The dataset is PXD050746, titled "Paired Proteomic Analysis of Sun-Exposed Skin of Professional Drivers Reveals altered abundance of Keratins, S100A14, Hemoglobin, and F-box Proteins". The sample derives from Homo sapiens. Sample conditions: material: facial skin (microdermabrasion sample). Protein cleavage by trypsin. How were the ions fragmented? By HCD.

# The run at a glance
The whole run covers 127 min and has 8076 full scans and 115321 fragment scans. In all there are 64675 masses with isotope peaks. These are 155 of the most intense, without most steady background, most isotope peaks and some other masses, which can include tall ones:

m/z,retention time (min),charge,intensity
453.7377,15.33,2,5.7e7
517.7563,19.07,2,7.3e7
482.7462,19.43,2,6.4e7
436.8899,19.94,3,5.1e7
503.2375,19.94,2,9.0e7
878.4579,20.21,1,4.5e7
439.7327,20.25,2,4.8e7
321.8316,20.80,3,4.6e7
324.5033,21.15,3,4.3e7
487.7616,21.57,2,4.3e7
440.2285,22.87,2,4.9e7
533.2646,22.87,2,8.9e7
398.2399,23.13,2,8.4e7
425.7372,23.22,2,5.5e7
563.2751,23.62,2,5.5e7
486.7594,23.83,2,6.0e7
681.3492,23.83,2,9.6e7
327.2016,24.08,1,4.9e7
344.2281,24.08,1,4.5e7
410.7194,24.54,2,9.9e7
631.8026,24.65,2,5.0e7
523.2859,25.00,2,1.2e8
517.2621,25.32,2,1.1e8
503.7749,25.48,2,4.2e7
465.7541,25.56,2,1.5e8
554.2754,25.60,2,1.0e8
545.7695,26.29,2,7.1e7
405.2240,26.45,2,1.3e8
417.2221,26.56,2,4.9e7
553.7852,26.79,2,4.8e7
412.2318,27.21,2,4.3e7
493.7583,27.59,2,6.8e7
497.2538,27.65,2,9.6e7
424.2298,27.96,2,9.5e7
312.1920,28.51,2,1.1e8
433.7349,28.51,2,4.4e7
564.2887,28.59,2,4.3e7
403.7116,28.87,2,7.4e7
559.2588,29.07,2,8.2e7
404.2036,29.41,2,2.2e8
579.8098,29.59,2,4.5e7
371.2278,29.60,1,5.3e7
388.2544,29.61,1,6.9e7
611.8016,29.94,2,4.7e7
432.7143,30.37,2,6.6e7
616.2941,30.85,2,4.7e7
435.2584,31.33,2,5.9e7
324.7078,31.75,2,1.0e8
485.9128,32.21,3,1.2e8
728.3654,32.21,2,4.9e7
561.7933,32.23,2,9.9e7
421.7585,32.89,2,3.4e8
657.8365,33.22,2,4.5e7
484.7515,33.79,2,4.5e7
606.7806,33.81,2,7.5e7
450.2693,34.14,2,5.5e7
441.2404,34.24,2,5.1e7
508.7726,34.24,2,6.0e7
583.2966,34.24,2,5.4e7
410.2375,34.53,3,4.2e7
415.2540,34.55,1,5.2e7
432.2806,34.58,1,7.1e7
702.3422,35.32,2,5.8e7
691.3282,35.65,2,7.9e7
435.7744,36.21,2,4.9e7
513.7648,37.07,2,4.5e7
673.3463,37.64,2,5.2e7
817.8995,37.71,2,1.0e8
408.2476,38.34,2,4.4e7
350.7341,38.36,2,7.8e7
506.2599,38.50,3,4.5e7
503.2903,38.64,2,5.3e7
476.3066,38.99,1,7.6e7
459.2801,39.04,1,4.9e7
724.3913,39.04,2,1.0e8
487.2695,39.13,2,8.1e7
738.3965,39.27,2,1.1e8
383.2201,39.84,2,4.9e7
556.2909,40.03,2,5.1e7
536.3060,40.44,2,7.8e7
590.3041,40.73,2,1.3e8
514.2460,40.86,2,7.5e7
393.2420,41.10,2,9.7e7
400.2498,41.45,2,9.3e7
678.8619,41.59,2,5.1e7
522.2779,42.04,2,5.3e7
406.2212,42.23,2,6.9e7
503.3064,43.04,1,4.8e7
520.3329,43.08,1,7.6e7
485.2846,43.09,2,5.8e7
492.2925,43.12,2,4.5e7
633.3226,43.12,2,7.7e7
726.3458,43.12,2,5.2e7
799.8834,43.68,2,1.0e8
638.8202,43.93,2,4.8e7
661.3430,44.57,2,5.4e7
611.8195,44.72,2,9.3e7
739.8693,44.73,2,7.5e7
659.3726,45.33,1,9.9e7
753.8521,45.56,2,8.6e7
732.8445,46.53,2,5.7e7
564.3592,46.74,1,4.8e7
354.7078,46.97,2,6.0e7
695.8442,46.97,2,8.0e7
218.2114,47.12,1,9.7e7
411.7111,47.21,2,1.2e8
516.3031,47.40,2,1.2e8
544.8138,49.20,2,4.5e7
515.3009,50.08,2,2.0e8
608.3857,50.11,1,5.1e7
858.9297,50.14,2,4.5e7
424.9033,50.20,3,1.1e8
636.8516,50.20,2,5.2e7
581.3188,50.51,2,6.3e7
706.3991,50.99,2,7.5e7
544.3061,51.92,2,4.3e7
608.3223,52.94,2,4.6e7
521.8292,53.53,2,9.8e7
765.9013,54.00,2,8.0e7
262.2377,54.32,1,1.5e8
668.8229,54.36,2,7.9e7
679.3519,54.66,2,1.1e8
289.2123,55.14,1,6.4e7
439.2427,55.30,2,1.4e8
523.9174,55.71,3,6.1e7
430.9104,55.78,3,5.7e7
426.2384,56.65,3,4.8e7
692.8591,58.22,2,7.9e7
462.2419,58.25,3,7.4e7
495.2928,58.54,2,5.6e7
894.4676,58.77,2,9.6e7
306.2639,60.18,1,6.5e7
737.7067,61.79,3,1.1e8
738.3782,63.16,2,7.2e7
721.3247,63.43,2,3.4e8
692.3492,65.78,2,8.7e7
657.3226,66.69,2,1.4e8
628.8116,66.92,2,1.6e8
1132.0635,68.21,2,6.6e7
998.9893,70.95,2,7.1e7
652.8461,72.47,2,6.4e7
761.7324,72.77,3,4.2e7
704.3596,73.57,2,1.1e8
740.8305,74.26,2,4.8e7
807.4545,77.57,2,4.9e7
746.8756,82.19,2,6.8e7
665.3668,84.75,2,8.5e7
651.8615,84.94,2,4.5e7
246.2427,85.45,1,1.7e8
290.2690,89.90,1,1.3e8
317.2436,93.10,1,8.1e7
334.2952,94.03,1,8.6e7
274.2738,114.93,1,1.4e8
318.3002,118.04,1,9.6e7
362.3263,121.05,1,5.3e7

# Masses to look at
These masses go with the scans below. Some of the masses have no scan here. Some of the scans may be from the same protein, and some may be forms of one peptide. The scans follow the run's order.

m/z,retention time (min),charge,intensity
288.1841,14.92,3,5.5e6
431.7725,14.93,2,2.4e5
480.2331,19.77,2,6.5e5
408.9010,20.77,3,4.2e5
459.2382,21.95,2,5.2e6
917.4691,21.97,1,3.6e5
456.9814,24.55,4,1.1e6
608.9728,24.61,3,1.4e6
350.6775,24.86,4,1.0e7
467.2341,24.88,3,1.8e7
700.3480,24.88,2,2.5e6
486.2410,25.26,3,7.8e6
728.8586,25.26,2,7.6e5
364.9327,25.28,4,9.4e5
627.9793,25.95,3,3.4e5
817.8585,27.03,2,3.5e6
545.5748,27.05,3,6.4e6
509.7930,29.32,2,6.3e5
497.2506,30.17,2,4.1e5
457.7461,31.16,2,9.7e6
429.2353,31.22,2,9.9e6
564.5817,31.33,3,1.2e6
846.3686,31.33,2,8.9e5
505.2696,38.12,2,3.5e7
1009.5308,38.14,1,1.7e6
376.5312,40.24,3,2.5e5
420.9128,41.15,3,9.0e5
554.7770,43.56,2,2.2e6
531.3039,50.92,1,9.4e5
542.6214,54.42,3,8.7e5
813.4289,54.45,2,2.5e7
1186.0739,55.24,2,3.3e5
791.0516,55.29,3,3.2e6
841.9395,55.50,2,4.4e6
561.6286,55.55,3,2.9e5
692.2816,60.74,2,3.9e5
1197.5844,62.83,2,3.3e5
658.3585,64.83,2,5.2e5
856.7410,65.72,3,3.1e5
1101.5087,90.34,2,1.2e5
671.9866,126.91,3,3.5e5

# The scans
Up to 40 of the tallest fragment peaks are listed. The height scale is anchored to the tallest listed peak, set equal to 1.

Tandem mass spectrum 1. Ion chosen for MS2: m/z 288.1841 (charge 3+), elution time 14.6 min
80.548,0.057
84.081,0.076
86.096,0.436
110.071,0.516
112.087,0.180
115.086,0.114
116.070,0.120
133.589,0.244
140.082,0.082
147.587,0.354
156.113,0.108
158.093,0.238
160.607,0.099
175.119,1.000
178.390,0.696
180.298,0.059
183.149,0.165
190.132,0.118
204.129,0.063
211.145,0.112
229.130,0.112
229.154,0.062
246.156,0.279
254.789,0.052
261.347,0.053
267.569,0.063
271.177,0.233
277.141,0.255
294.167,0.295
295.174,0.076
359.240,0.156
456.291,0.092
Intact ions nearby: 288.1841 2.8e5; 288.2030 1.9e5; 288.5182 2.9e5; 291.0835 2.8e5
Ions assigned:
immonium L/I: 86.096
immonium H: 110.071
immonium R-NH3: 112.087
b2++: 147.587
y1-NH3: 158.093
y1: 175.119
int. LP-CO: 183.149
b3++: 204.129
int. LP: 211.145
y2-NH3: 229.130
y2: 246.156
b2-NH3: 277.141
b2: 294.167
y3: 359.240
y4: 456.291
What it could be:
#1 HRLPLAR [0.99]
From: Galectin-7 (LGALS7, P47929)

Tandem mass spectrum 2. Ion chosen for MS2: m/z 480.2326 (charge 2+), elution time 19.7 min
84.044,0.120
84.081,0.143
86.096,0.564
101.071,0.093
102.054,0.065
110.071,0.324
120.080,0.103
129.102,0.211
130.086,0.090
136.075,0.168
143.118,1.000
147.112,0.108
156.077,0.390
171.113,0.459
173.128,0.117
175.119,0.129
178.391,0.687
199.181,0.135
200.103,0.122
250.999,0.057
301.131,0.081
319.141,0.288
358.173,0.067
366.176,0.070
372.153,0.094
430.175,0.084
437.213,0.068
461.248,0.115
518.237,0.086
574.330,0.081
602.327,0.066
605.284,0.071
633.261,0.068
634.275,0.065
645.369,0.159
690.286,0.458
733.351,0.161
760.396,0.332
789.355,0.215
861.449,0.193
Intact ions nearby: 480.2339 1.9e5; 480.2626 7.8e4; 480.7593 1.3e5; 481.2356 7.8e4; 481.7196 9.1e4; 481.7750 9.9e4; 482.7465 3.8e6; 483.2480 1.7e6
Ions assigned:
immonium Q-NH3: 84.044
immonium Q: 101.071
immonium H: 110.071
immonium Y: 136.075
a2: 143.118
y1: 156.077
b2: 171.113
int. AQ: 200.103
y2-H2O: 301.131
y2: 319.141
int. GDAQ: 372.153
y3-NH3: 430.175
y4: 518.237
y5: 633.261
y6: 690.286
y7: 789.355
What it could be:
#1 AVVGDAQYH [0.99]
From: Galectin-7 (LGALS7, P47929)

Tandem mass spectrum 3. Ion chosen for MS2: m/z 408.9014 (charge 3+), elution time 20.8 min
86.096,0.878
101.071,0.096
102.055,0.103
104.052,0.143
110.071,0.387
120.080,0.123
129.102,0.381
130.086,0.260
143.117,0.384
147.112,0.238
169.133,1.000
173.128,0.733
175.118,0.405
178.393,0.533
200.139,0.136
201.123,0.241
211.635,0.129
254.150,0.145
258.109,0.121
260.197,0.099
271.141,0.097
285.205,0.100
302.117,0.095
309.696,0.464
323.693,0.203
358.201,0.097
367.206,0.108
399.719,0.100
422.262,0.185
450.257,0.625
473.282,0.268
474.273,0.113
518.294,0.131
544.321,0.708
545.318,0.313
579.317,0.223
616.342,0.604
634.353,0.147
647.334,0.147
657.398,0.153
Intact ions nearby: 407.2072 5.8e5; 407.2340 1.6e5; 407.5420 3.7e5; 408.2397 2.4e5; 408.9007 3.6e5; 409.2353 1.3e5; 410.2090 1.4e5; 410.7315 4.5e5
Ions assigned:
immonium L/I: 86.096
immonium M: 104.052
immonium H: 110.071
b2-NH3++: 120.080
y1-H2O: 129.102
y1-NH3: 130.086
y1: 147.112
y2: 260.197
b5++: 323.693
b6-H2O++: 358.201
b6++: 367.206
a3: 422.262
b3: 450.257
y4-H2O: 474.273
y5: 579.317
What it could be:
#1 RVH[Carbamidomethyl]PVSTMIK [0.50]
#2 [Carbamidomethyl]-RVHPVSTMIK [0.20]
The doubt is over which residue is modified.
From: L-lactate dehydrogenase A chain (LDHA, P00338), if the peptide is right

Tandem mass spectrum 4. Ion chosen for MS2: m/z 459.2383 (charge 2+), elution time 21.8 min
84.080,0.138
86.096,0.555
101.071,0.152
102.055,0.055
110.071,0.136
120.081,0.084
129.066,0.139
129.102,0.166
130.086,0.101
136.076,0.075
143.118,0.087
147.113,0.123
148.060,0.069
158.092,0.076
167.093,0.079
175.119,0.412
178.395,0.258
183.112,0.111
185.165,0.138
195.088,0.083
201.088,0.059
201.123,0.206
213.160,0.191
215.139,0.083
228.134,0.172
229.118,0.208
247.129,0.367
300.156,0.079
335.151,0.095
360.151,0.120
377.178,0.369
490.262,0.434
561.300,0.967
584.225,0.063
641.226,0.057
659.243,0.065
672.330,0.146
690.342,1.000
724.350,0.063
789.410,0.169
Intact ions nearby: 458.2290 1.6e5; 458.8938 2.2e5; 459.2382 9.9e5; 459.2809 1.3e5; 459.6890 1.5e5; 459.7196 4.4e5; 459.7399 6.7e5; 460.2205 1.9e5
Ions assigned:
immonium L/I: 86.096
a2: 101.071
immonium E: 102.055
b2: 129.066
y1-NH3: 158.092
y1: 175.119
int. IS-H2O: 183.112
int. EA: 201.088
int. IS: 201.123
b3: 228.134
int. VE: 229.118
int. AVE: 300.156
y3-NH3: 360.151
y3: 377.178
y4: 490.262
y5: 561.300
y6-H2O: 672.330
y6: 690.342
y7: 789.410
What it could be:
#1 GAVEAISDR [0.99]
From: Cathepsin B (CTSB, P07858)

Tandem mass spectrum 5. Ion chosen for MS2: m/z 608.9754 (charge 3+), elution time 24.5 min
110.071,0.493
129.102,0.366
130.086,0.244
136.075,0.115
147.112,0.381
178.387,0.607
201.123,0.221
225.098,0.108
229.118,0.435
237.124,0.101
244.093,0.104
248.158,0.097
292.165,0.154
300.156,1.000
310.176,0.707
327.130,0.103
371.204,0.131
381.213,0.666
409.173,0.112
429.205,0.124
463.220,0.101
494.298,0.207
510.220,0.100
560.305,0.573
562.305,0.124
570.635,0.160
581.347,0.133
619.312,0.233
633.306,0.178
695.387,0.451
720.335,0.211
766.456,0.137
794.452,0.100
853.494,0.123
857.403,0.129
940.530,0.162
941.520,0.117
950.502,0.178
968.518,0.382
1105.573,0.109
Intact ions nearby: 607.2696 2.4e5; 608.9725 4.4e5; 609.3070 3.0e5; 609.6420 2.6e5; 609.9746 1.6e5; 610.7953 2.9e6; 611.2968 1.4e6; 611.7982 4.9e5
Ions assigned:
immonium H: 110.071
y1-H2O: 129.102
y1-NH3: 130.086
y1: 147.112
y2: 248.158
b3: 371.204
y8++: 429.205
y6: 560.305
y16+++: 570.635
b5: 581.347
b11++: 633.306
b6: 695.387
y7: 720.335
a7: 766.456
b7: 794.452
y8: 857.403
b9-H2O: 950.502
b9: 968.518
b10: 1105.573
What it could be:
#1 DVRPINVSSHC[Carbamidomethyl]PSAGTK [0.99]
From: Kallikrein-5 (KLK5, Q9Y337)

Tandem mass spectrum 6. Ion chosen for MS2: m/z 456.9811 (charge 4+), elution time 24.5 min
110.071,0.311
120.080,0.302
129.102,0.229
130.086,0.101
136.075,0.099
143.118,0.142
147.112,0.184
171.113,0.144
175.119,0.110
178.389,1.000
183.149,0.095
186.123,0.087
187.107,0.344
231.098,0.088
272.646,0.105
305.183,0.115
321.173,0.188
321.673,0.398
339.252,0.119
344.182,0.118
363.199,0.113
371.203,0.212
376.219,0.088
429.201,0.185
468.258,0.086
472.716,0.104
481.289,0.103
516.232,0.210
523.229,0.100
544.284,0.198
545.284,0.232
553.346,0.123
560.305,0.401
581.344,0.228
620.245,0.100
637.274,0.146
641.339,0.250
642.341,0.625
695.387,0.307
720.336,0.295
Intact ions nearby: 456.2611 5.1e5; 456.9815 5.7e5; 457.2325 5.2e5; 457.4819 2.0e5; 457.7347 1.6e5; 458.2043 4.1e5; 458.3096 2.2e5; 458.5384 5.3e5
The same neutral mass as scan 5, at another charge and at about the same time. Shared peaks include scan 5's b3, b5, b6, y1, y6, y7 and y8++.
Ions assigned:
immonium H: 110.071
y1-H2O: 129.102
y1-NH3: 130.086
y1: 147.112
a2: 187.107
y3: 305.183
b3: 371.203
y4: 376.219
y8++: 429.201
b4: 468.258
y9++: 472.716
int. RPIN: 481.289
y10++: 516.232
b10-H2O++: 544.284
a5: 553.346
y6: 560.305
b5: 581.344
b6: 695.387
y7: 720.336
What it could be:
#1 DVRPINVSSHC[Carbamidomethyl]PSAGTK [0.99]
From: Kallikrein-5 (KLK5, Q9Y337)

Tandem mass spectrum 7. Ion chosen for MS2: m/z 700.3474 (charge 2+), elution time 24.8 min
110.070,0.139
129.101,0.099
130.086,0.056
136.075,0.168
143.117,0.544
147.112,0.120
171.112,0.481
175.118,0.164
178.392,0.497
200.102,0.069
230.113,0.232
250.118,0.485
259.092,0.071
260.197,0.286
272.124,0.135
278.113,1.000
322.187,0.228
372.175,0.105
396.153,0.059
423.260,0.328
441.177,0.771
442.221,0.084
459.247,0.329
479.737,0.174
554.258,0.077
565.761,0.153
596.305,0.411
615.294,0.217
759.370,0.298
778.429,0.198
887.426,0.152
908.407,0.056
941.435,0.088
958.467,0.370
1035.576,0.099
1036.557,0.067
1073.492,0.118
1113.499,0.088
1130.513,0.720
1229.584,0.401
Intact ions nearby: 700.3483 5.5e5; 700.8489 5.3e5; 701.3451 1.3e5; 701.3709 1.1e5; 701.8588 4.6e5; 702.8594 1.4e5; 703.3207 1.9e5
Compared with scan 2, the neutral mass is about 440.23 Da heavier. The peaks in common include that scan's b2. Shifted by that mass: scan 2's y1 to 596.305 (y4 here), y2 to 759.370 (y5 here), y4 to 958.467 (y7 here), y5 to 1073.492 (y8 here), y6 to 1130.513 (y9 here).
Ions assigned:
immonium H: 110.070
immonium Y: 136.075
a2: 143.117
b2: 171.112
y1: 175.118
int. AQ: 200.102
int. VGD: 272.124
y2: 322.187
y3: 459.247
y7++: 479.737
y9++: 565.761
y4: 596.305
y10++: 615.294
y5: 759.370
y6: 887.426
b9: 941.435
y7: 958.467
y8: 1073.492
y9-NH3: 1113.499
y9: 1130.513
y10: 1229.584
What it could be:
#1 AVVGDAQYHHFR [0.99]
From: Galectin-7 (LGALS7, P47929)

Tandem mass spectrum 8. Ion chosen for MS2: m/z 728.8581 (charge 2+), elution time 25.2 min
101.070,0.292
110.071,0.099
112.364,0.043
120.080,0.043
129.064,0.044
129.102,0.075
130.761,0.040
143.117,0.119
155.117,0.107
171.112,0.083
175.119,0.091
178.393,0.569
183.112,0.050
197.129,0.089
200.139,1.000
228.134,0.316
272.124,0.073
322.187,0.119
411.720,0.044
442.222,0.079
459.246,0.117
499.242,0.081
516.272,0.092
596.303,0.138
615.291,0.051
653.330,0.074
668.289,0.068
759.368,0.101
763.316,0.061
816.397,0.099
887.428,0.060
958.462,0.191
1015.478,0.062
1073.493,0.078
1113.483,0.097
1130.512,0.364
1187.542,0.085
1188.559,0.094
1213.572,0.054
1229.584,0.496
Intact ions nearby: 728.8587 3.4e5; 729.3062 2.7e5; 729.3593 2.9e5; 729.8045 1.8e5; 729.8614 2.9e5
Compared with scan 7, the neutral mass is about 57.02 Da heavier. The peaks in common include that scan's y4, y5, y6, y7, y8, y9, y10 and y10++. Moved by the same mass: that scan's b2 to 228.134.
Ions assigned:
a1: 101.070
immonium H: 110.071
immonium F: 120.080
b1: 129.064
y1: 175.119
a2: 200.139
b2: 228.134
int. VGD: 272.124
y2: 322.187
y3-NH3: 442.222
y3: 459.246
y4: 596.303
y10++: 615.291
y5: 759.368
y6: 887.428
y7: 958.462
y8: 1073.493
y9-NH3: 1113.483
y9: 1130.512
y10: 1229.584
What it could be:
#1 [Carbamidomethyl]-AVVGDAQYHHFR [0.85]
From: Galectin-7 (LGALS7, P47929)

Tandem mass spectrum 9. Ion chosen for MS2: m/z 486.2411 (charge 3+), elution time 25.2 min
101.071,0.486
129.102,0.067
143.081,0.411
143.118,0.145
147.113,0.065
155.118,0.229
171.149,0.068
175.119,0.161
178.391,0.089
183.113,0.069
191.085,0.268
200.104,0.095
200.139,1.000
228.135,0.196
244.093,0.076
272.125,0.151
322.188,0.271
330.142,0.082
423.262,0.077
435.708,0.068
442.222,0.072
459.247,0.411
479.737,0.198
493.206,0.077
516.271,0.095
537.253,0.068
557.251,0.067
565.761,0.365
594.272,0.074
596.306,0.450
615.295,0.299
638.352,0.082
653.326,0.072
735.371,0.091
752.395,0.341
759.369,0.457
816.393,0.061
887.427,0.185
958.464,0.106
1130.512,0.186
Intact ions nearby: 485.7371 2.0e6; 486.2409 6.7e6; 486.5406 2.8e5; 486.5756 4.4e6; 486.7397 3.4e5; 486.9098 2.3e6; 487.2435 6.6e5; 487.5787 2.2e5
Ions assigned: nothing assigned
What it could be: unknown

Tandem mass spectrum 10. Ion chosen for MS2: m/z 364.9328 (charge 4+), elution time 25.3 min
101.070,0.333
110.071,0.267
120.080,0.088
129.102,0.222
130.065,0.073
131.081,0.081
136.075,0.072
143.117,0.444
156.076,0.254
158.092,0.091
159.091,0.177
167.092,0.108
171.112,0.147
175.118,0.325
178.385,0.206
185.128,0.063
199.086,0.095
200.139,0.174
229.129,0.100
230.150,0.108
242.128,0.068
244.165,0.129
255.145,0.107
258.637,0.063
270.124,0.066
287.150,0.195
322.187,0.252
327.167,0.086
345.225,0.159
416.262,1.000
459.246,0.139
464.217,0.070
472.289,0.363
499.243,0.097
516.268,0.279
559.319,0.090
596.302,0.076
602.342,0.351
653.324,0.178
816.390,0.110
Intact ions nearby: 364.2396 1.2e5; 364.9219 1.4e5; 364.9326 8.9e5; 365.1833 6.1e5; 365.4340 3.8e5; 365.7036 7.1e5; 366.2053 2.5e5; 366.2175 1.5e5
Relative to scan 7, the neutral mass is about 57.02 Da heavier. Shared peaks include scan 7's b2, y1 and y2. Shifted by that mass: that scan's y3 to 516.268, y4 to 653.324, y5 to 816.390.
Ions assigned:
immonium Q: 101.070
immonium H: 110.071
immonium F: 120.080
immonium Y: 136.075
a2: 143.117
y1-NH3: 158.092
b2: 171.112
y1: 175.118
y3++: 258.637
y2: 322.187
y4++: 327.167
y6-NH3++: 464.217
y3-NH3: 499.243
y3: 516.268
y4: 653.324
y5: 816.390
What it could be:
#1 AVVGDAQYHH[Carbamidomethyl]FR [0.70]
#2 AVVGDAQYH[Carbamidomethyl]HFR [0.05]
The doubt is over which residue is modified.
From: Galectin-7 (LGALS7, P47929), if the peptide is right

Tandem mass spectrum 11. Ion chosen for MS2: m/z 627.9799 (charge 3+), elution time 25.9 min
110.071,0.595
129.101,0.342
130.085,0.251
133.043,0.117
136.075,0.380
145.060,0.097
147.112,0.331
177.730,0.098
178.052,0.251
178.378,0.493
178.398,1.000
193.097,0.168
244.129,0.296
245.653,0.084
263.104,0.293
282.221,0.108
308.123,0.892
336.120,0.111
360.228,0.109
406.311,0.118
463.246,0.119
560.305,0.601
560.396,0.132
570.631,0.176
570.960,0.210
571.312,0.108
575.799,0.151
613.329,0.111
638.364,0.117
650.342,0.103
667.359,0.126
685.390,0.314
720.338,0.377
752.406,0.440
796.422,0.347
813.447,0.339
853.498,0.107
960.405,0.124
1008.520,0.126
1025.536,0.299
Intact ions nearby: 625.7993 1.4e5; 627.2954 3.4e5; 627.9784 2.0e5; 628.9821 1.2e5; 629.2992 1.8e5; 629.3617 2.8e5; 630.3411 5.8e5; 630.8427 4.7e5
Ions assigned:
immonium H: 110.071
y1-H2O: 129.101
y1-NH3: 130.085
immonium C(cam): 133.043
a1: 145.060
y1: 147.112
a2: 244.129
y5: 463.246
y6: 560.305
y16+++: 570.631
b5: 638.364
y7: 720.338
b6: 752.406
b9-NH3: 1008.520
b9: 1025.536
What it could be:
#1 [Carbamidomethyl]-DVRPINVSSHC[Carbamidomethyl]PSAGTK [0.20]
#2 D[Carbamidomethyl]VRPINVSSHC[Carbamidomethyl]PSAGTK [0.05]
The doubt is over which residue is modified.
From: Kallikrein-5 (KLK5, Q9Y337), if the peptide is right

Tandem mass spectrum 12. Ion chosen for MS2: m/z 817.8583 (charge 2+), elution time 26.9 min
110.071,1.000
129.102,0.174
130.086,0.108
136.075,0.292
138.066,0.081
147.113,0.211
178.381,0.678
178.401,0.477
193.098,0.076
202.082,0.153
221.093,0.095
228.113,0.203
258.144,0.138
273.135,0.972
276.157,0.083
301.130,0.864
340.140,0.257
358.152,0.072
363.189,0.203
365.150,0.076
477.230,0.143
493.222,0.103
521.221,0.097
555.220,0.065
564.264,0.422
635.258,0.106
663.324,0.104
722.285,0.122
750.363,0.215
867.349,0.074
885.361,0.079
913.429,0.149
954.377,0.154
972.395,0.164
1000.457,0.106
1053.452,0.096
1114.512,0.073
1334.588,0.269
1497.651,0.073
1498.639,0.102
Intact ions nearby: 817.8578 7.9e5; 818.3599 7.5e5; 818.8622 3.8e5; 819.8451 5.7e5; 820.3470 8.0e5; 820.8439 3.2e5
Ions assigned:
immonium H: 110.071
y1-H2O: 129.102
y1-NH3: 130.086
immonium Y: 136.075
y1: 147.113
int. YG-CO: 193.098
int. NS: 202.082
int. YG: 221.093
y2-H2O: 258.144
a2: 273.135
y2: 276.157
b2: 301.130
b3-H2O: 340.140
b3: 358.152
y3: 363.189
y4: 477.230
a4: 493.222
b4: 521.221
y5: 564.264
b5: 635.258
y6: 663.324
b6: 722.285
y7: 750.363
b7-H2O: 867.349
b7: 885.361
y8: 913.429
b8-H2O: 954.377
b8: 972.395
y9: 1000.457
b9-H2O: 1053.452
y10: 1114.512
y12: 1334.588
y13: 1497.651
What it could be:
#1 HYGYNSYSVSNSEK [0.99]
From: Cathepsin B (CTSB, P07858)

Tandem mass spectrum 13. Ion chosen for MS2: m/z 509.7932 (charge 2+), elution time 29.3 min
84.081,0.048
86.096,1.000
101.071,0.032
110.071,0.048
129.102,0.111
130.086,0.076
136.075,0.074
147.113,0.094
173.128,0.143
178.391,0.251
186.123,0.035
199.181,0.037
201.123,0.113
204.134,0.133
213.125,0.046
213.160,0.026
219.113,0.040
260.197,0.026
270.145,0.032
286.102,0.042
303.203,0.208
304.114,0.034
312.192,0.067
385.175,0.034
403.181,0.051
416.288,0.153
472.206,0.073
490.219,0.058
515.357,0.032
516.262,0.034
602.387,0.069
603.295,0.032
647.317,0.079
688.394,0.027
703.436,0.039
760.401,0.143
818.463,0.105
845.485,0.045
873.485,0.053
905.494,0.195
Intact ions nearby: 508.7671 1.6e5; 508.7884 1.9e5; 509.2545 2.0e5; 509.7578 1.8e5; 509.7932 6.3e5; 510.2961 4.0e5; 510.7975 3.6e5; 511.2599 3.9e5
Ions assigned:
immonium K-NH3: 84.081
immonium L/I: 86.096
y1-H2O: 129.102
y1-NH3: 130.086
y1: 147.113
a2: 173.128
y2-H2O: 186.123
b2: 201.123
y2: 204.134
y3: 303.203
int. SDIS: 403.181
b5: 516.262
y7: 703.436
y8: 818.463
y9: 905.494
What it could be:
#1 LSDISTVVGK [0.98]
From: Titin (TTN, Q8WZ42)

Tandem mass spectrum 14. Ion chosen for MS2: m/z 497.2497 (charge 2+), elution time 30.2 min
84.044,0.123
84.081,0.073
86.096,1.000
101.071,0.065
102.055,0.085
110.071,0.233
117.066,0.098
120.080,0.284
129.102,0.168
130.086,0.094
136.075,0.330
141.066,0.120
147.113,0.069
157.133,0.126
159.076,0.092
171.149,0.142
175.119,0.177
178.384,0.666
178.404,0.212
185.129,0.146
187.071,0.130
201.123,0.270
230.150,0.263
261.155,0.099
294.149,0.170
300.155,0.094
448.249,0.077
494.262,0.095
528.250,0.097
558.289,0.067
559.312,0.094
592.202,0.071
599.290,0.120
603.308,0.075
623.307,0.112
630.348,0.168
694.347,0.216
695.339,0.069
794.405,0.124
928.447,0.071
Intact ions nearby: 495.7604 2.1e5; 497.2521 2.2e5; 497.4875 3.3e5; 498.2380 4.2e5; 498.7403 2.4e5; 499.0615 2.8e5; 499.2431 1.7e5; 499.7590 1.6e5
Ions assigned:
immonium E-H2O: 84.044
immonium K-NH3: 84.081
immonium L/I: 86.096
immonium E: 102.055
y1-H2O: 129.102
y1-NH3: 130.086
y1: 147.113
a2: 159.076
b2: 187.071
y2-CH4SO: 230.150
y2: 294.149
b3: 300.155
y4: 494.262
y5-CH4SO: 559.312
y5: 623.307
y6-CH4SO: 630.348
y6: 694.347
What it could be:
#1 ADLAESIM[Oxidation]K [0.99]
From: L-lactate dehydrogenase A chain (LDHA, P00338)

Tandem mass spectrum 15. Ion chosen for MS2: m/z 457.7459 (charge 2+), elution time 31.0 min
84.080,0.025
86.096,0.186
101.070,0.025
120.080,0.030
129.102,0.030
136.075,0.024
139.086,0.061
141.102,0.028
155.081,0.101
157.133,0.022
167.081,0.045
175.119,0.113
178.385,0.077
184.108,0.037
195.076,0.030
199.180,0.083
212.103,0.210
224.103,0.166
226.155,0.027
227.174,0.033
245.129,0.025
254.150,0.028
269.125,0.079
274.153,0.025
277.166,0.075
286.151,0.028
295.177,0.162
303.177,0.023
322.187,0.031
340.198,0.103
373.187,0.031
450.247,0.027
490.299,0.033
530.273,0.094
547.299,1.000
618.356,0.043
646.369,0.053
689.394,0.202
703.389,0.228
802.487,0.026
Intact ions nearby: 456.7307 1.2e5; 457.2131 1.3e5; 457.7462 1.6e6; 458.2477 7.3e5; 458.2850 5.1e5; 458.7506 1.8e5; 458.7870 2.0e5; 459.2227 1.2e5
Ions assigned:
immonium Q: 101.070
immonium F: 120.080
int. PG: 155.081
y1: 175.119
a2: 184.108
b2: 212.103
int. PF: 245.129
int. PGV: 254.150
b3: 269.125
y4++: 274.153
y2-NH3: 286.151
y2: 303.177
int. PFQ: 373.187
y3: 450.247
y4-NH3: 530.273
y4: 547.299
y5: 646.369
y6: 703.389
What it could be:
#1 [Carbamidomethyl]-GPGVPFQR [0.65]
From: Galectin-7 (LGALS7, P47929), if the peptide is right

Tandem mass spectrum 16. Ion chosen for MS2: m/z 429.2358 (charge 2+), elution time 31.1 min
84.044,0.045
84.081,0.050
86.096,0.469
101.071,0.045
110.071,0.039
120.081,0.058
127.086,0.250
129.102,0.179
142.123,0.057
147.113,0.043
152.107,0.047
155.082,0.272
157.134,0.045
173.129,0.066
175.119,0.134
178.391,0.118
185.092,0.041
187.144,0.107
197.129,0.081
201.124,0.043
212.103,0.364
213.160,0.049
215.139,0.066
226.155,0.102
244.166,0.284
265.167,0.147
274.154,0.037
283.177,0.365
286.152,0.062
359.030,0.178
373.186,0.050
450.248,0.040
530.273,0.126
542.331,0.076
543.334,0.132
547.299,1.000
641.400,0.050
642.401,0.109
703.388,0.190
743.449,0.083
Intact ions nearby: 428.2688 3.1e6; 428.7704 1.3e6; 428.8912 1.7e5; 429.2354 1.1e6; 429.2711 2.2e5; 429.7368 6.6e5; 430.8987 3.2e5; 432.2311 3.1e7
Ions assigned:
immonium Q-NH3: 84.044
immonium Q: 101.071
immonium F: 120.081
a2: 127.086
b2: 155.082
y1: 175.119
int. VP: 197.129
b3: 212.103
y4++: 274.154
y2-NH3: 286.152
int. PFQ: 373.186
y3: 450.248
y4-NH3: 530.273
y4: 547.299
y6: 703.388
What it could be:
#1 GPGVPFQR [0.99]
From: Galectin-7 (LGALS7, P47929)

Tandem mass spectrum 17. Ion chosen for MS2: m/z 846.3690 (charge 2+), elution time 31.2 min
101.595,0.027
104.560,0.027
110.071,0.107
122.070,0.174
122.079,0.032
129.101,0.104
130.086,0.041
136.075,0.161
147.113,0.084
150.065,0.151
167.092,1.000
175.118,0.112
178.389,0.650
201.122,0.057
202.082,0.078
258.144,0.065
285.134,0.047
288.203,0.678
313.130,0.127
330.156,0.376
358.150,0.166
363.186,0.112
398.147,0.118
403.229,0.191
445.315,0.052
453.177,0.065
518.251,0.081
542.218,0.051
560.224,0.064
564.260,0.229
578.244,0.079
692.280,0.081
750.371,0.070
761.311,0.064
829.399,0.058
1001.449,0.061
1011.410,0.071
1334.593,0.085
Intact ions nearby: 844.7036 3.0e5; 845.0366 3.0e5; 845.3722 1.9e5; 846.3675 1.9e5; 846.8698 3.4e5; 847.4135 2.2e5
Ions assigned:
immonium H: 110.071
y1-H2O: 129.101
y1-NH3: 130.086
immonium Y: 136.075
y1: 147.113
a1: 167.092
int. NS: 202.082
y2-H2O: 258.144
a2: 330.156
b2: 358.150
y3: 363.186
b4-H2O: 560.224
y5: 564.260
b4: 578.244
b5: 692.280
y7: 750.371
b6-H2O: 761.311
b8-H2O: 1011.410
y12: 1334.593
What it could be:
#1 [Carbamidomethyl]-HYGYNSYSVSNSEK [0.50]
#2 H[Carbamidomethyl]YGYNSYSVSNSEK [0.25]
The doubt is over which residue is modified.
From: Cathepsin B (CTSB, P07858), if the peptide is right

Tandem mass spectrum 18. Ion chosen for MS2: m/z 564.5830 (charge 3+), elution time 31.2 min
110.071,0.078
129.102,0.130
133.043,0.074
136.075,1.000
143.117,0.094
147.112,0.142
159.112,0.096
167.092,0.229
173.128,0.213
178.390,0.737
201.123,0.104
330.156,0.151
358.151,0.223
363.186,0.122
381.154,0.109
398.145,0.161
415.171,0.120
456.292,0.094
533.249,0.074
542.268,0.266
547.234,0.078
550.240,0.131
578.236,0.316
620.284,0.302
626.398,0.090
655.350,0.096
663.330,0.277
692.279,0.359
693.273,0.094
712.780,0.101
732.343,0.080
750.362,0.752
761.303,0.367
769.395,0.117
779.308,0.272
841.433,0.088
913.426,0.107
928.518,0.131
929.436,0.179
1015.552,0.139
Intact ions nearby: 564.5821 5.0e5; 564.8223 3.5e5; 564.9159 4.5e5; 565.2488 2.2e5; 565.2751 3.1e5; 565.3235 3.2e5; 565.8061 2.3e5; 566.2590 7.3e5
Relative to scan 12, this peptide measures about 57.03 Da heavier. Recurring here: that scan's y1, y3, y6, y7 and y8. Shifted by that mass: scan 12's b2 to 358.151, b3 to 415.171, b4 to 578.236, b5 to 692.279, b6 to 779.308.
Ions assigned:
immonium H: 110.071
y1-H2O: 129.102
immonium Y: 136.075
y1: 147.112
a1: 167.092
a2: 330.156
b2: 358.151
y3: 363.186
b6-H2O++: 381.154
b3: 415.171
y5-NH3: 547.234
a4: 550.240
b4: 578.236
y6: 663.330
b5: 692.279
y7-H2O: 732.343
y7: 750.362
b6-H2O: 761.303
b6: 779.308
y8: 913.426
What it could be:
#1 [Carbamidomethyl]-HYGYNSYSVSNSEK [0.55]
#2 H[Carbamidomethyl]YGYNSYSVSNSEK [0.15]
The doubt is over which residue is modified.
From: Cathepsin B (CTSB, P07858), if the peptide is right

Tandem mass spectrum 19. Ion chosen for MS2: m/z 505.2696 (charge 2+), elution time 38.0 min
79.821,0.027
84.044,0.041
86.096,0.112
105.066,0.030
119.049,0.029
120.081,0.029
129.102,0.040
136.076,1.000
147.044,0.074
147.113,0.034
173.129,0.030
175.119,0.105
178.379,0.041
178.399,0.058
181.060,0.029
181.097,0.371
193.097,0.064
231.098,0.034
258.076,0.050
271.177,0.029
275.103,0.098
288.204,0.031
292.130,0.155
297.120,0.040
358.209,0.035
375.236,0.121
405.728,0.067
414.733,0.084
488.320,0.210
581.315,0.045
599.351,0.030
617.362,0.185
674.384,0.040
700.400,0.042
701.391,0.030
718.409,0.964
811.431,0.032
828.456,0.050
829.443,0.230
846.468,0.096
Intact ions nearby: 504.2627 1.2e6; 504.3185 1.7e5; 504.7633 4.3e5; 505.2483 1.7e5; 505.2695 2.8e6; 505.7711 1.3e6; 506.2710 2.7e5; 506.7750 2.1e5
Ions assigned:
immonium E-H2O: 84.044
immonium L/I: 86.096
immonium Y: 136.076
y1: 175.119
int. TE: 231.098
y2-NH3: 271.177
b2-NH3: 275.103
y2: 288.204
b2: 292.130
y3-NH3: 358.209
y3: 375.236
y7-H2O++: 414.733
y4: 488.320
y5-H2O: 599.351
y5: 617.362
y6-H2O: 700.400
y6-NH3: 701.391
y6: 718.409
y7-H2O: 828.456
y7-NH3: 829.443
y7: 846.468
What it could be:
#1 YQTELSLR [0.99]
From: Keratin, type I cuticular Ha1 (KRT31, Q15323) (or a close relative)

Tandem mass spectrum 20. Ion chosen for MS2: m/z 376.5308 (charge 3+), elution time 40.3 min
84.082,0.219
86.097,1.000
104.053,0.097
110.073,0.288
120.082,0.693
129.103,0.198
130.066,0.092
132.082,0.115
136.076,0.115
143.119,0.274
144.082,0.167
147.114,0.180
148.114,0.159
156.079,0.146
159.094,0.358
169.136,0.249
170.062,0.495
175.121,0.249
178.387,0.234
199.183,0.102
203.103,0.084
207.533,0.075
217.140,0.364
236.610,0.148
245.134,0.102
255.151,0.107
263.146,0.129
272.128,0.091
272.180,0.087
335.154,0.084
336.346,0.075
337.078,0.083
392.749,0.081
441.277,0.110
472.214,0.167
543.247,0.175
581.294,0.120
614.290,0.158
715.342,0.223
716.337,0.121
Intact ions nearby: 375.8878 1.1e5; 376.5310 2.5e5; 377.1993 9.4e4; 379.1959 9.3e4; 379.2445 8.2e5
Ions assigned:
immonium L/I: 86.097
immonium H: 110.073
immonium W: 159.094
y1: 175.121
y3++: 236.610
y4++: 272.128
a2: 272.180
y2: 335.154
y3: 472.214
y4: 543.247
y5: 614.290
y6: 715.342
What it could be:
#1 WLLTAAHC[Carbamidomethyl]R [0.99]
From: Kallikrein-5 (KLK5, Q9Y337) (or a close relative)

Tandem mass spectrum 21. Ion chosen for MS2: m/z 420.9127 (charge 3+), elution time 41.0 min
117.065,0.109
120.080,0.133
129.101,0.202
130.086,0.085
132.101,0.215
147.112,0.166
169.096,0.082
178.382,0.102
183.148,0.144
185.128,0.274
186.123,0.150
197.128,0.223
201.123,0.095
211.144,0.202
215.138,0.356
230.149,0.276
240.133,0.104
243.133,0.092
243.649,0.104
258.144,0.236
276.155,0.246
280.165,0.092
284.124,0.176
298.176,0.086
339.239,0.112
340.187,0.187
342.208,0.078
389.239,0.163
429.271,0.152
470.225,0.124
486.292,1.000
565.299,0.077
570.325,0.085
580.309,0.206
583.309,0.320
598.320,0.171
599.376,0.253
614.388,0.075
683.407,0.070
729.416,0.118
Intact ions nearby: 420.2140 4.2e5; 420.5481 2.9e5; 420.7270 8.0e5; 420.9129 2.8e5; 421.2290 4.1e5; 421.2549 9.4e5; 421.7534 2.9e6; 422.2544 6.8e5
Ions assigned:
immonium F: 120.080
y1-H2O: 129.101
y1-NH3: 130.086
y1: 147.112
a2: 230.149
b2-H2O: 240.133
y4++: 243.649
b2: 258.144
int. LPE: 340.187
y3: 389.239
y4: 486.292
y5: 599.376
What it could be:
#1 KEIFSGLPELK [0.99]
From: tRNA (cytosine(72)-C(5))-methyltransferase NSUN6 (NSUN6, Q8TEA1)

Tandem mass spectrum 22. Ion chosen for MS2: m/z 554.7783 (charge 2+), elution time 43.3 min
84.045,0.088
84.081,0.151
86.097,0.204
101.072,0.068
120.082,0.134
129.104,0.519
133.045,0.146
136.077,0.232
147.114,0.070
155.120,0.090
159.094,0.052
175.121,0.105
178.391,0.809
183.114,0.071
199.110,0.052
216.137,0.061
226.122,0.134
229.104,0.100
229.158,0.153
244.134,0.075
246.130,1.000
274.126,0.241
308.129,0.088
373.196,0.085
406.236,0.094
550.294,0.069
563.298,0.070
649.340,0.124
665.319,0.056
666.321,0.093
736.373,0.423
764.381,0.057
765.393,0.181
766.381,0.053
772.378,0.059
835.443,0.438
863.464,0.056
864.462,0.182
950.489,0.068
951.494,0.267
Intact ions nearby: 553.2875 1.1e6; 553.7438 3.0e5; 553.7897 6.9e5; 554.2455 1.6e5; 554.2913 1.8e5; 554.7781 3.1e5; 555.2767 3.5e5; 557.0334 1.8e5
Ions assigned:
immonium K-NH3: 84.081
immonium L/I: 86.097
y1-H2O: 129.104
a1: 133.045
y1: 147.114
immonium W: 159.094
int. VSG-H2O: 226.122
int. VSG: 244.134
a2: 246.130
b2: 274.126
b3: 373.196
y4: 406.236
y6: 649.340
y7: 736.373
y8: 835.443
What it could be:
#1 C[Carbamidomethyl]LVSGWGTTK [0.99]
From: Kallikrein-5 (KLK5, Q9Y337)

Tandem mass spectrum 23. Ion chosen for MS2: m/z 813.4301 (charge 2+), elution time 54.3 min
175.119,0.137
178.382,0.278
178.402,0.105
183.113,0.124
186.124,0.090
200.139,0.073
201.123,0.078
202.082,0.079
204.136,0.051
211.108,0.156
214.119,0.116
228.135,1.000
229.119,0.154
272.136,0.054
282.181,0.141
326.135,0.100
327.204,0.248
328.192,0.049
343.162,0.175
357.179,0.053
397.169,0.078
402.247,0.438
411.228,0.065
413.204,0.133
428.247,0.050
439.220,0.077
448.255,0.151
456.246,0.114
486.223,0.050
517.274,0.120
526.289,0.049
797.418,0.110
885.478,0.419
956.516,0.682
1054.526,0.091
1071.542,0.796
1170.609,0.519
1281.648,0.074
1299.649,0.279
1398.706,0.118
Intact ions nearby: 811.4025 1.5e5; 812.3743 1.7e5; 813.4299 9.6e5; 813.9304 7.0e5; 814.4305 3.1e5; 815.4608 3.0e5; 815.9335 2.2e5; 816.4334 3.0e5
Ions assigned:
y1: 175.119
int. TV-H2O: 183.113
int. NV-CO: 186.124
a2: 200.139
int. TV: 201.123
b2-NH3: 211.108
int. NV: 214.119
b2: 228.135
int. VE: 229.119
y2-NH3: 272.136
b3: 327.204
int. NVE: 343.162
int. VDAA: 357.179
y3: 402.247
int. PTVD: 413.204
a4: 428.247
b4-NH3: 439.220
b4: 456.246
y4: 517.274
int. PTVDL: 526.289
y7-NH3: 797.418
y8: 885.478
y9: 956.516
y10-NH3: 1054.526
y10: 1071.542
y11: 1170.609
y12-H2O: 1281.648
y12: 1299.649
y13: 1398.706
What it could be:
#1 LNVEVDAAPTVDLNR [0.99]
From: Keratin, type I cuticular Ha1 (KRT31, Q15323) (or a close relative)

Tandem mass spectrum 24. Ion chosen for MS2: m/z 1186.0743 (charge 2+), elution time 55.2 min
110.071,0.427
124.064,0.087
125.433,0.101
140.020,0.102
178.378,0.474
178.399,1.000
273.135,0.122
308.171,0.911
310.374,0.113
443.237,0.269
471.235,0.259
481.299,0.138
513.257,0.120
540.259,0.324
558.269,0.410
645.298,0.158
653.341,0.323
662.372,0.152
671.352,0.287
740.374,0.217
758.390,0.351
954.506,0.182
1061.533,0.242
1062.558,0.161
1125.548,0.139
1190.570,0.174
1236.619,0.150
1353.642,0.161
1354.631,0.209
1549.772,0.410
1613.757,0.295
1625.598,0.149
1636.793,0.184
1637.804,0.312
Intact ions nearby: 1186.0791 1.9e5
Ions assigned:
immonium H: 110.071
b3: 308.171
a4: 443.237
b4: 471.235
b5-H2O: 540.259
b5: 558.269
b6-H2O: 653.341
b6: 671.352
b7-H2O: 740.374
b7: 758.390
b9: 954.506
y10-CH4SO: 1061.533
y10: 1125.548
y12-CH4SO: 1353.642
y14-CH4SO: 1549.772
y14: 1613.757
y15-CH4SO: 1636.793
y15-CH4SO isotope: 1637.804
What it could be:
#1 LGHYSLSPVYESGQQM[Oxidation]FQGVK [0.90]
From: Kallikrein-5 (KLK5, Q9Y337)

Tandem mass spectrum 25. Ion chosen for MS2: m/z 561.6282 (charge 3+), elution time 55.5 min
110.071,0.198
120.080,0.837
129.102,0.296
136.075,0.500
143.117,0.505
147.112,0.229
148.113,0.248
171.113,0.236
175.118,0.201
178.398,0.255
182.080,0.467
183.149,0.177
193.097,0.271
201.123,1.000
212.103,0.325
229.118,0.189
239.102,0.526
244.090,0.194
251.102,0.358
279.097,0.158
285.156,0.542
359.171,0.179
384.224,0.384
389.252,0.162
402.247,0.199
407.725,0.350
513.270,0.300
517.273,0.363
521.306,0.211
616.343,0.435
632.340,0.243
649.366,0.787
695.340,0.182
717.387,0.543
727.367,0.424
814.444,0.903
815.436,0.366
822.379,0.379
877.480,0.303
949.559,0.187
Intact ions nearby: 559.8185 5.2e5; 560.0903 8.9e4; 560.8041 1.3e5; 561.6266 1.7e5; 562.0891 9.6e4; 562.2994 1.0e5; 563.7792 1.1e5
Compared with scan 23, the neutral mass is about 57.02 Da heavier. Shared peaks include that scan's y1, y3 and y4. Shifted by that mass: scan 23's b2 to 285.156, b3 to 384.224, b4 to 513.270.
Ions assigned:
a1: 143.117
b1: 171.113
y1: 175.118
b2: 285.156
b3: 384.224
y3: 402.247
y7++: 407.725
b4: 513.270
y4: 517.273
y5: 616.343
y6: 717.387
b6: 727.367
y7: 814.444
What it could be:
#1 [Carbamidomethyl]-LNVEVDAAPTVDLNR [0.90]
From: Keratin, type I cuticular Ha1 (KRT31, Q15323) (or a close relative)

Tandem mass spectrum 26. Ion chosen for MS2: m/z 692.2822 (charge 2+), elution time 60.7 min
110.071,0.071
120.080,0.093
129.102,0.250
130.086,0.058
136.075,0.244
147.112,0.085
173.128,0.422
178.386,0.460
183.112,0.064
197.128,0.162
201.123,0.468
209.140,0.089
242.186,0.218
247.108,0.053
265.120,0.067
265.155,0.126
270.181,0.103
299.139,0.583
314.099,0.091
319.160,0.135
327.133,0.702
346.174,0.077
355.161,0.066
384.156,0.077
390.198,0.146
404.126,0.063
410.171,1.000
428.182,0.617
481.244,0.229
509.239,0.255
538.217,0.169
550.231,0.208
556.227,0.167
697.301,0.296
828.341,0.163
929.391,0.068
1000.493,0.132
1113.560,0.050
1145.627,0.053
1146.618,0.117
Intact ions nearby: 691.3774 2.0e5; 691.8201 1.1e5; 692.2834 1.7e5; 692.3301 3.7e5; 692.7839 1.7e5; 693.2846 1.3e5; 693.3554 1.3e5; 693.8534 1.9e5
Ions assigned:
immonium F: 120.080
y1-H2O: 129.102
y1-NH3: 130.086
y1: 147.112
a2: 197.128
y3: 319.160
y4: 390.198
int. C[Carbamidomethyl]AGD: 404.126
b5-H2O: 538.217
y5: 550.231
b5: 556.227
y6: 697.301
y7: 828.341
y8: 929.391
What it could be:
#1 [Gln->pyro-Glu]-QIDDTMFC[Carbamidomethyl]AGDK [0.99]
From: Kallikrein-5 (KLK5, Q9Y337)

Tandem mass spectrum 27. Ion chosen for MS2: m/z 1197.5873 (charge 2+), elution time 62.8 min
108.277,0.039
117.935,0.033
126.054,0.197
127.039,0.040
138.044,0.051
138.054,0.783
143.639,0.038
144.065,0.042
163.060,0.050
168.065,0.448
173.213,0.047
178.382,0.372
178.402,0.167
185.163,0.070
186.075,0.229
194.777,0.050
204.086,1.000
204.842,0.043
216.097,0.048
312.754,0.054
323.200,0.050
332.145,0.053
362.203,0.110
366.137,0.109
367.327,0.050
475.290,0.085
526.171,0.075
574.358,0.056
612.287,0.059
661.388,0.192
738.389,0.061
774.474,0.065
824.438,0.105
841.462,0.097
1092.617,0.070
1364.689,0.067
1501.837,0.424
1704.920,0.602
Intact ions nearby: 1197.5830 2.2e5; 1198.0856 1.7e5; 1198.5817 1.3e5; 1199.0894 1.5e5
Ions assigned:
ox HexNAc fragment: 138.054
ox HexNAc fragment: 144.065
ox HexNAc-2H2O: 168.065
a2: 185.163
ox HexNAc-H2O: 186.075
ox HexNAc: 204.086
int. SQ: 216.097
y3: 362.203
ox HexHexNAc: 366.137
y4: 475.290
y5: 574.358
y6: 661.388
y7: 774.474
b7-NH3: 824.438
b7: 841.462
Y0: 1501.837
Y1: 1704.920
What it could be:
#1 VLQC[Carbamidomethyl]LN[Glycan:HexNAc2Hex3]ISVLSQK [0.90]
From: Kallikrein-5 (KLK5, Q9Y337)

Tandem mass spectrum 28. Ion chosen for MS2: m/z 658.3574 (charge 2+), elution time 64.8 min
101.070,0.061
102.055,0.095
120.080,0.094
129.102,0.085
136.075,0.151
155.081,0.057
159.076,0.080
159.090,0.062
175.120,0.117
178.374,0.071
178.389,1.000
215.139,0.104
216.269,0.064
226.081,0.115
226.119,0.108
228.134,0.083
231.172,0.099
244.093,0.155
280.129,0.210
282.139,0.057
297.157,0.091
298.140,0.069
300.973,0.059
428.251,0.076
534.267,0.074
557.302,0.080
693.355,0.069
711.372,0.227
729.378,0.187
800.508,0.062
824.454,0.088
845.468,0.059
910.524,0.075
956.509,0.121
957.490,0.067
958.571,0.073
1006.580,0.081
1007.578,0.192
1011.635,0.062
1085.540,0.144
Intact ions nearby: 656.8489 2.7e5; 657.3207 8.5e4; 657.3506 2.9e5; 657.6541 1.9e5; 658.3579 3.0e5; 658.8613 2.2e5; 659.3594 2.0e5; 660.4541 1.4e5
Ions assigned:
immonium E: 102.055
a1: 159.076
y2: 231.172
b2-H2O: 297.157
b2-NH3: 298.140
b3: 428.251
b9-H2O++: 534.267
b4: 557.302
b6-H2O: 711.372
b6: 729.378
b7-H2O: 824.454
b8: 956.509
b9: 1085.540
What it could be:
#1 [Carbamidomethyl]-EKLEATINELV [0.70]
From: Thioredoxin (TXN, P10599), if the peptide is right

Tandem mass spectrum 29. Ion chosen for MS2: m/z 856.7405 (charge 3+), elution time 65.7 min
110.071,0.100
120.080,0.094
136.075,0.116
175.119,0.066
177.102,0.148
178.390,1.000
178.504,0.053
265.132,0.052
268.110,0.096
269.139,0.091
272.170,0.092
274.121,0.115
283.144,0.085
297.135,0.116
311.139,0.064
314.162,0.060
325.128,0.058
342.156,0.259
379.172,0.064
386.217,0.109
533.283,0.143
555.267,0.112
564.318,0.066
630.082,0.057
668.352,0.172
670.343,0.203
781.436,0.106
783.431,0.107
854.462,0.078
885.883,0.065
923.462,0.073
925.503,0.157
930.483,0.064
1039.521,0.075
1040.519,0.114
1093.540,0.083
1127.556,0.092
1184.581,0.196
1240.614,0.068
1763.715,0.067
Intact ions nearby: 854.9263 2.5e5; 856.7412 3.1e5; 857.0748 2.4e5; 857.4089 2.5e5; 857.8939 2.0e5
Ions assigned:
immonium H: 110.071
immonium F: 120.080
y1: 175.119
a1: 177.102
y2: 272.170
int. LC[Carbamidomethyl]: 274.121
a2: 314.162
b2: 342.156
y3: 386.217
y4: 533.283
b4: 555.267
b5: 668.352
y5: 670.343
b6: 781.436
y6: 783.431
y7: 854.462
y16-NH3++: 885.883
b7-H2O: 923.462
y8: 925.503
y9: 1040.519
y10: 1127.556
y11: 1184.581
What it could be:
#1 [Carbamidomethyl]-FHVNLLC[Carbamidomethyl]GEEQGSDAALHFNPR [0.55]
#2 FH[Carbamidomethyl]VNLLC[Carbamidomethyl]GEEQGSDAALHFNPR [0.20]
The doubt is over which residue is modified.
From: Galectin-7 (LGALS7, P47929), if the peptide is right

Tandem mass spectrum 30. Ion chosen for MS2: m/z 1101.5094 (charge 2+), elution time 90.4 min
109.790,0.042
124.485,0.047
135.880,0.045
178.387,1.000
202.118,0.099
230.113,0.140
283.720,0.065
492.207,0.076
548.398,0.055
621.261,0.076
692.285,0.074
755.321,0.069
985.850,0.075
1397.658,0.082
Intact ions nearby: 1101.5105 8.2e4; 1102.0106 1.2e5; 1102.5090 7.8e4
Ions assigned:
a2: 202.118
b2: 230.113
b4: 492.207
b5: 621.261
b6: 692.285
y6: 755.321
y12: 1397.658
What it could be:
#1 [Carbamidomethyl]-TAFDEAIAELDTLNEDSYK [0.40]
From: 14-3-3 protein theta (YWHAQ, P27348), if the peptide is right

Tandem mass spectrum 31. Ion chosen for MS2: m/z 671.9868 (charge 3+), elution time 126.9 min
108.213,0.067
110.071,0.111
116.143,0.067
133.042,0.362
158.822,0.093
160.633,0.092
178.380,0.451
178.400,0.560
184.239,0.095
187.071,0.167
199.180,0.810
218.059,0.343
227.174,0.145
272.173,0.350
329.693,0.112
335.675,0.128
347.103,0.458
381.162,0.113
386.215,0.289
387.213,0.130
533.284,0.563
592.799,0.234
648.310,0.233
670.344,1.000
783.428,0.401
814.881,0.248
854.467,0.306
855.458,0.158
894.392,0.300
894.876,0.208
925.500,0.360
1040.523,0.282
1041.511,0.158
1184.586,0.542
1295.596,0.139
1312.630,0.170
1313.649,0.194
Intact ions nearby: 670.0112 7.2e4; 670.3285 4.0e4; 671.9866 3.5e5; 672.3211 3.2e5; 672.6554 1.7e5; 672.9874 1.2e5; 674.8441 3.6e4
Ions assigned:
immonium H: 110.071
immonium C(cam): 133.042
int. GE: 187.071
a2: 199.180
int. C[Carbamidomethyl]G: 218.059
b2: 227.174
y2: 272.173
y5++: 335.675
int. C[Carbamidomethyl]GE: 347.103
y3: 386.215
b3: 387.213
y4: 533.284
y11++: 592.799
y12-NH3++: 648.310
y5: 670.344
y6: 783.428
b15++: 814.881
y7: 854.467
y16++: 894.392
y8: 925.500
y9: 1040.523
y11: 1184.586
y12-NH3: 1295.596
y12: 1312.630
What it could be:
#1 LLC[Carbamidomethyl]GEEQGSDAALHFNPR [0.99]
From: Galectin-7 (LGALS7, P47929)

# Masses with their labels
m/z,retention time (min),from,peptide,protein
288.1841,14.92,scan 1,HRLPLAR,LGALS7
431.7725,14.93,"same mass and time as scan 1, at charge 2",HRLPLAR,LGALS7
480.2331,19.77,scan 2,AVVGDAQYH,LGALS7
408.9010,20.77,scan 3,RVH[Carbamidomethyl]PVSTMIK (uncertain),"LDHA, if the peptide is right"
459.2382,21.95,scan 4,GAVEAISDR,CTSB
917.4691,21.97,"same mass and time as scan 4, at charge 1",GAVEAISDR,CTSB
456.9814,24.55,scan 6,DVRPINVSSHC[Carbamidomethyl]PSAGTK,KLK5
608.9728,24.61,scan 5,DVRPINVSSHC[Carbamidomethyl]PSAGTK,KLK5
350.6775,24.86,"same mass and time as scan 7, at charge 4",AVVGDAQYHHFR,LGALS7
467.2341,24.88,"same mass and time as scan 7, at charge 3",AVVGDAQYHHFR,LGALS7
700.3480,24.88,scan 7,AVVGDAQYHHFR,LGALS7
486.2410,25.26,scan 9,unassigned,-
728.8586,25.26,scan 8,[Carbamidomethyl]-AVVGDAQYHHFR,LGALS7
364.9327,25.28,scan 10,AVVGDAQYHH[Carbamidomethyl]FR (uncertain),"LGALS7, if the peptide is right"
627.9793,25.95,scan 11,[Carbamidomethyl]-DVRPINVSSHC[Carbamidomethyl]PSAGTK (only a guess),"KLK5, if the peptide is right"
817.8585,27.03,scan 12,HYGYNSYSVSNSEK,CTSB
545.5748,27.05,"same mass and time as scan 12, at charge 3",HYGYNSYSVSNSEK,CTSB
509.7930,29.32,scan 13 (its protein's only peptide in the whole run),LSDISTVVGK,TTN (rests on one peptide)
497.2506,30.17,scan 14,ADLAESIM[Oxidation]K,LDHA
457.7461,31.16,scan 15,[Carbamidomethyl]-GPGVPFQR (uncertain),"LGALS7, if the peptide is right"
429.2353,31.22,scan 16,GPGVPFQR,LGALS7
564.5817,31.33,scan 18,[Carbamidomethyl]-HYGYNSYSVSNSEK (uncertain),"CTSB, if the peptide is right"
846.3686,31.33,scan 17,[Carbamidomethyl]-HYGYNSYSVSNSEK (only a guess),"CTSB, if the peptide is right"
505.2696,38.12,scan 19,YQTELSLR,KRT31 (or a close relative)
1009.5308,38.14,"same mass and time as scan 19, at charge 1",YQTELSLR,KRT31 (or a close relative)
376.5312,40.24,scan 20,WLLTAAHC[Carbamidomethyl]R,KLK5 (or a close relative)
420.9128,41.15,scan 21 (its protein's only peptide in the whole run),KEIFSGLPELK,NSUN6 (rests on one peptide)
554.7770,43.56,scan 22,C[Carbamidomethyl]LVSGWGTTK,KLK5
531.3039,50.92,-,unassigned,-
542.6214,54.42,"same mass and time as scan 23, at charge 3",LNVEVDAAPTVDLNR,KRT31 (or a close relative)
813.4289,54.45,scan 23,LNVEVDAAPTVDLNR,KRT31 (or a close relative)
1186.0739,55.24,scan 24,LGHYSLSPVYESGQQM[Oxidation]FQGVK,KLK5
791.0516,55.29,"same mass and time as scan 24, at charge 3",LGHYSLSPVYESGQQM[Oxidation]FQGVK,KLK5
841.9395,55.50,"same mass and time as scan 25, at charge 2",[Carbamidomethyl]-LNVEVDAAPTVDLNR,KRT31 (or a close relative)
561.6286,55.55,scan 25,[Carbamidomethyl]-LNVEVDAAPTVDLNR,KRT31 (or a close relative)
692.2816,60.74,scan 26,[Gln->pyro-Glu]-QIDDTMFC[Carbamidomethyl]AGDK,KLK5
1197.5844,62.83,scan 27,VLQC[Carbamidomethyl]LN[Glycan:HexNAc2Hex3]ISVLSQK,KLK5
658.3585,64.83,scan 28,[Carbamidomethyl]-EKLEATINELV (uncertain),"TXN, if the peptide is right"
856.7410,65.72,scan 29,[Carbamidomethyl]-FHVNLLC[Carbamidomethyl]GEEQGSDAALHFNPR (uncertain),"LGALS7, if the peptide is right"
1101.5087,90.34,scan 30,[Carbamidomethyl]-TAFDEAIAELDTLNEDSYK (only a guess),"YWHAQ, if the peptide is right"
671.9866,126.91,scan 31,LLC[Carbamidomethyl]GEEQGSDAALHFNPR,LGALS7

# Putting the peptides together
- Scans 1, 2, 7, 8, 16 and 31: 5 peptides of Galectin-7 (LGALS7, P47929). These scans cover residues 37-54, 76-83 and 100-118 of its 136 residues. Scans 10, 15 and 29 may belong here too.
- Scans 4 and 12: 2 peptides of Cathepsin B (CTSB, P07858). These scans cover residues 112-120 and 224-237 of its 339 residues. Scans 17 and 18 may belong here too.
- Scans 5, 6, 20, 22, 24, 26 and 27: 6 peptides of Kallikrein-5 (KLK5, Q9Y337). These scans cover residues 102-110, 118-138, 168-194, 203-215 and 224-235 of its 293 residues. 1 of the peptides could also come from a close relative. Scan 11 may belong here too.
- Scans 19, 23 and 25: 2 peptides of Keratin, type I cuticular Ha1 (KRT31, Q15323). These scans cover residues 145-152 and 209-223 of its 416 residues.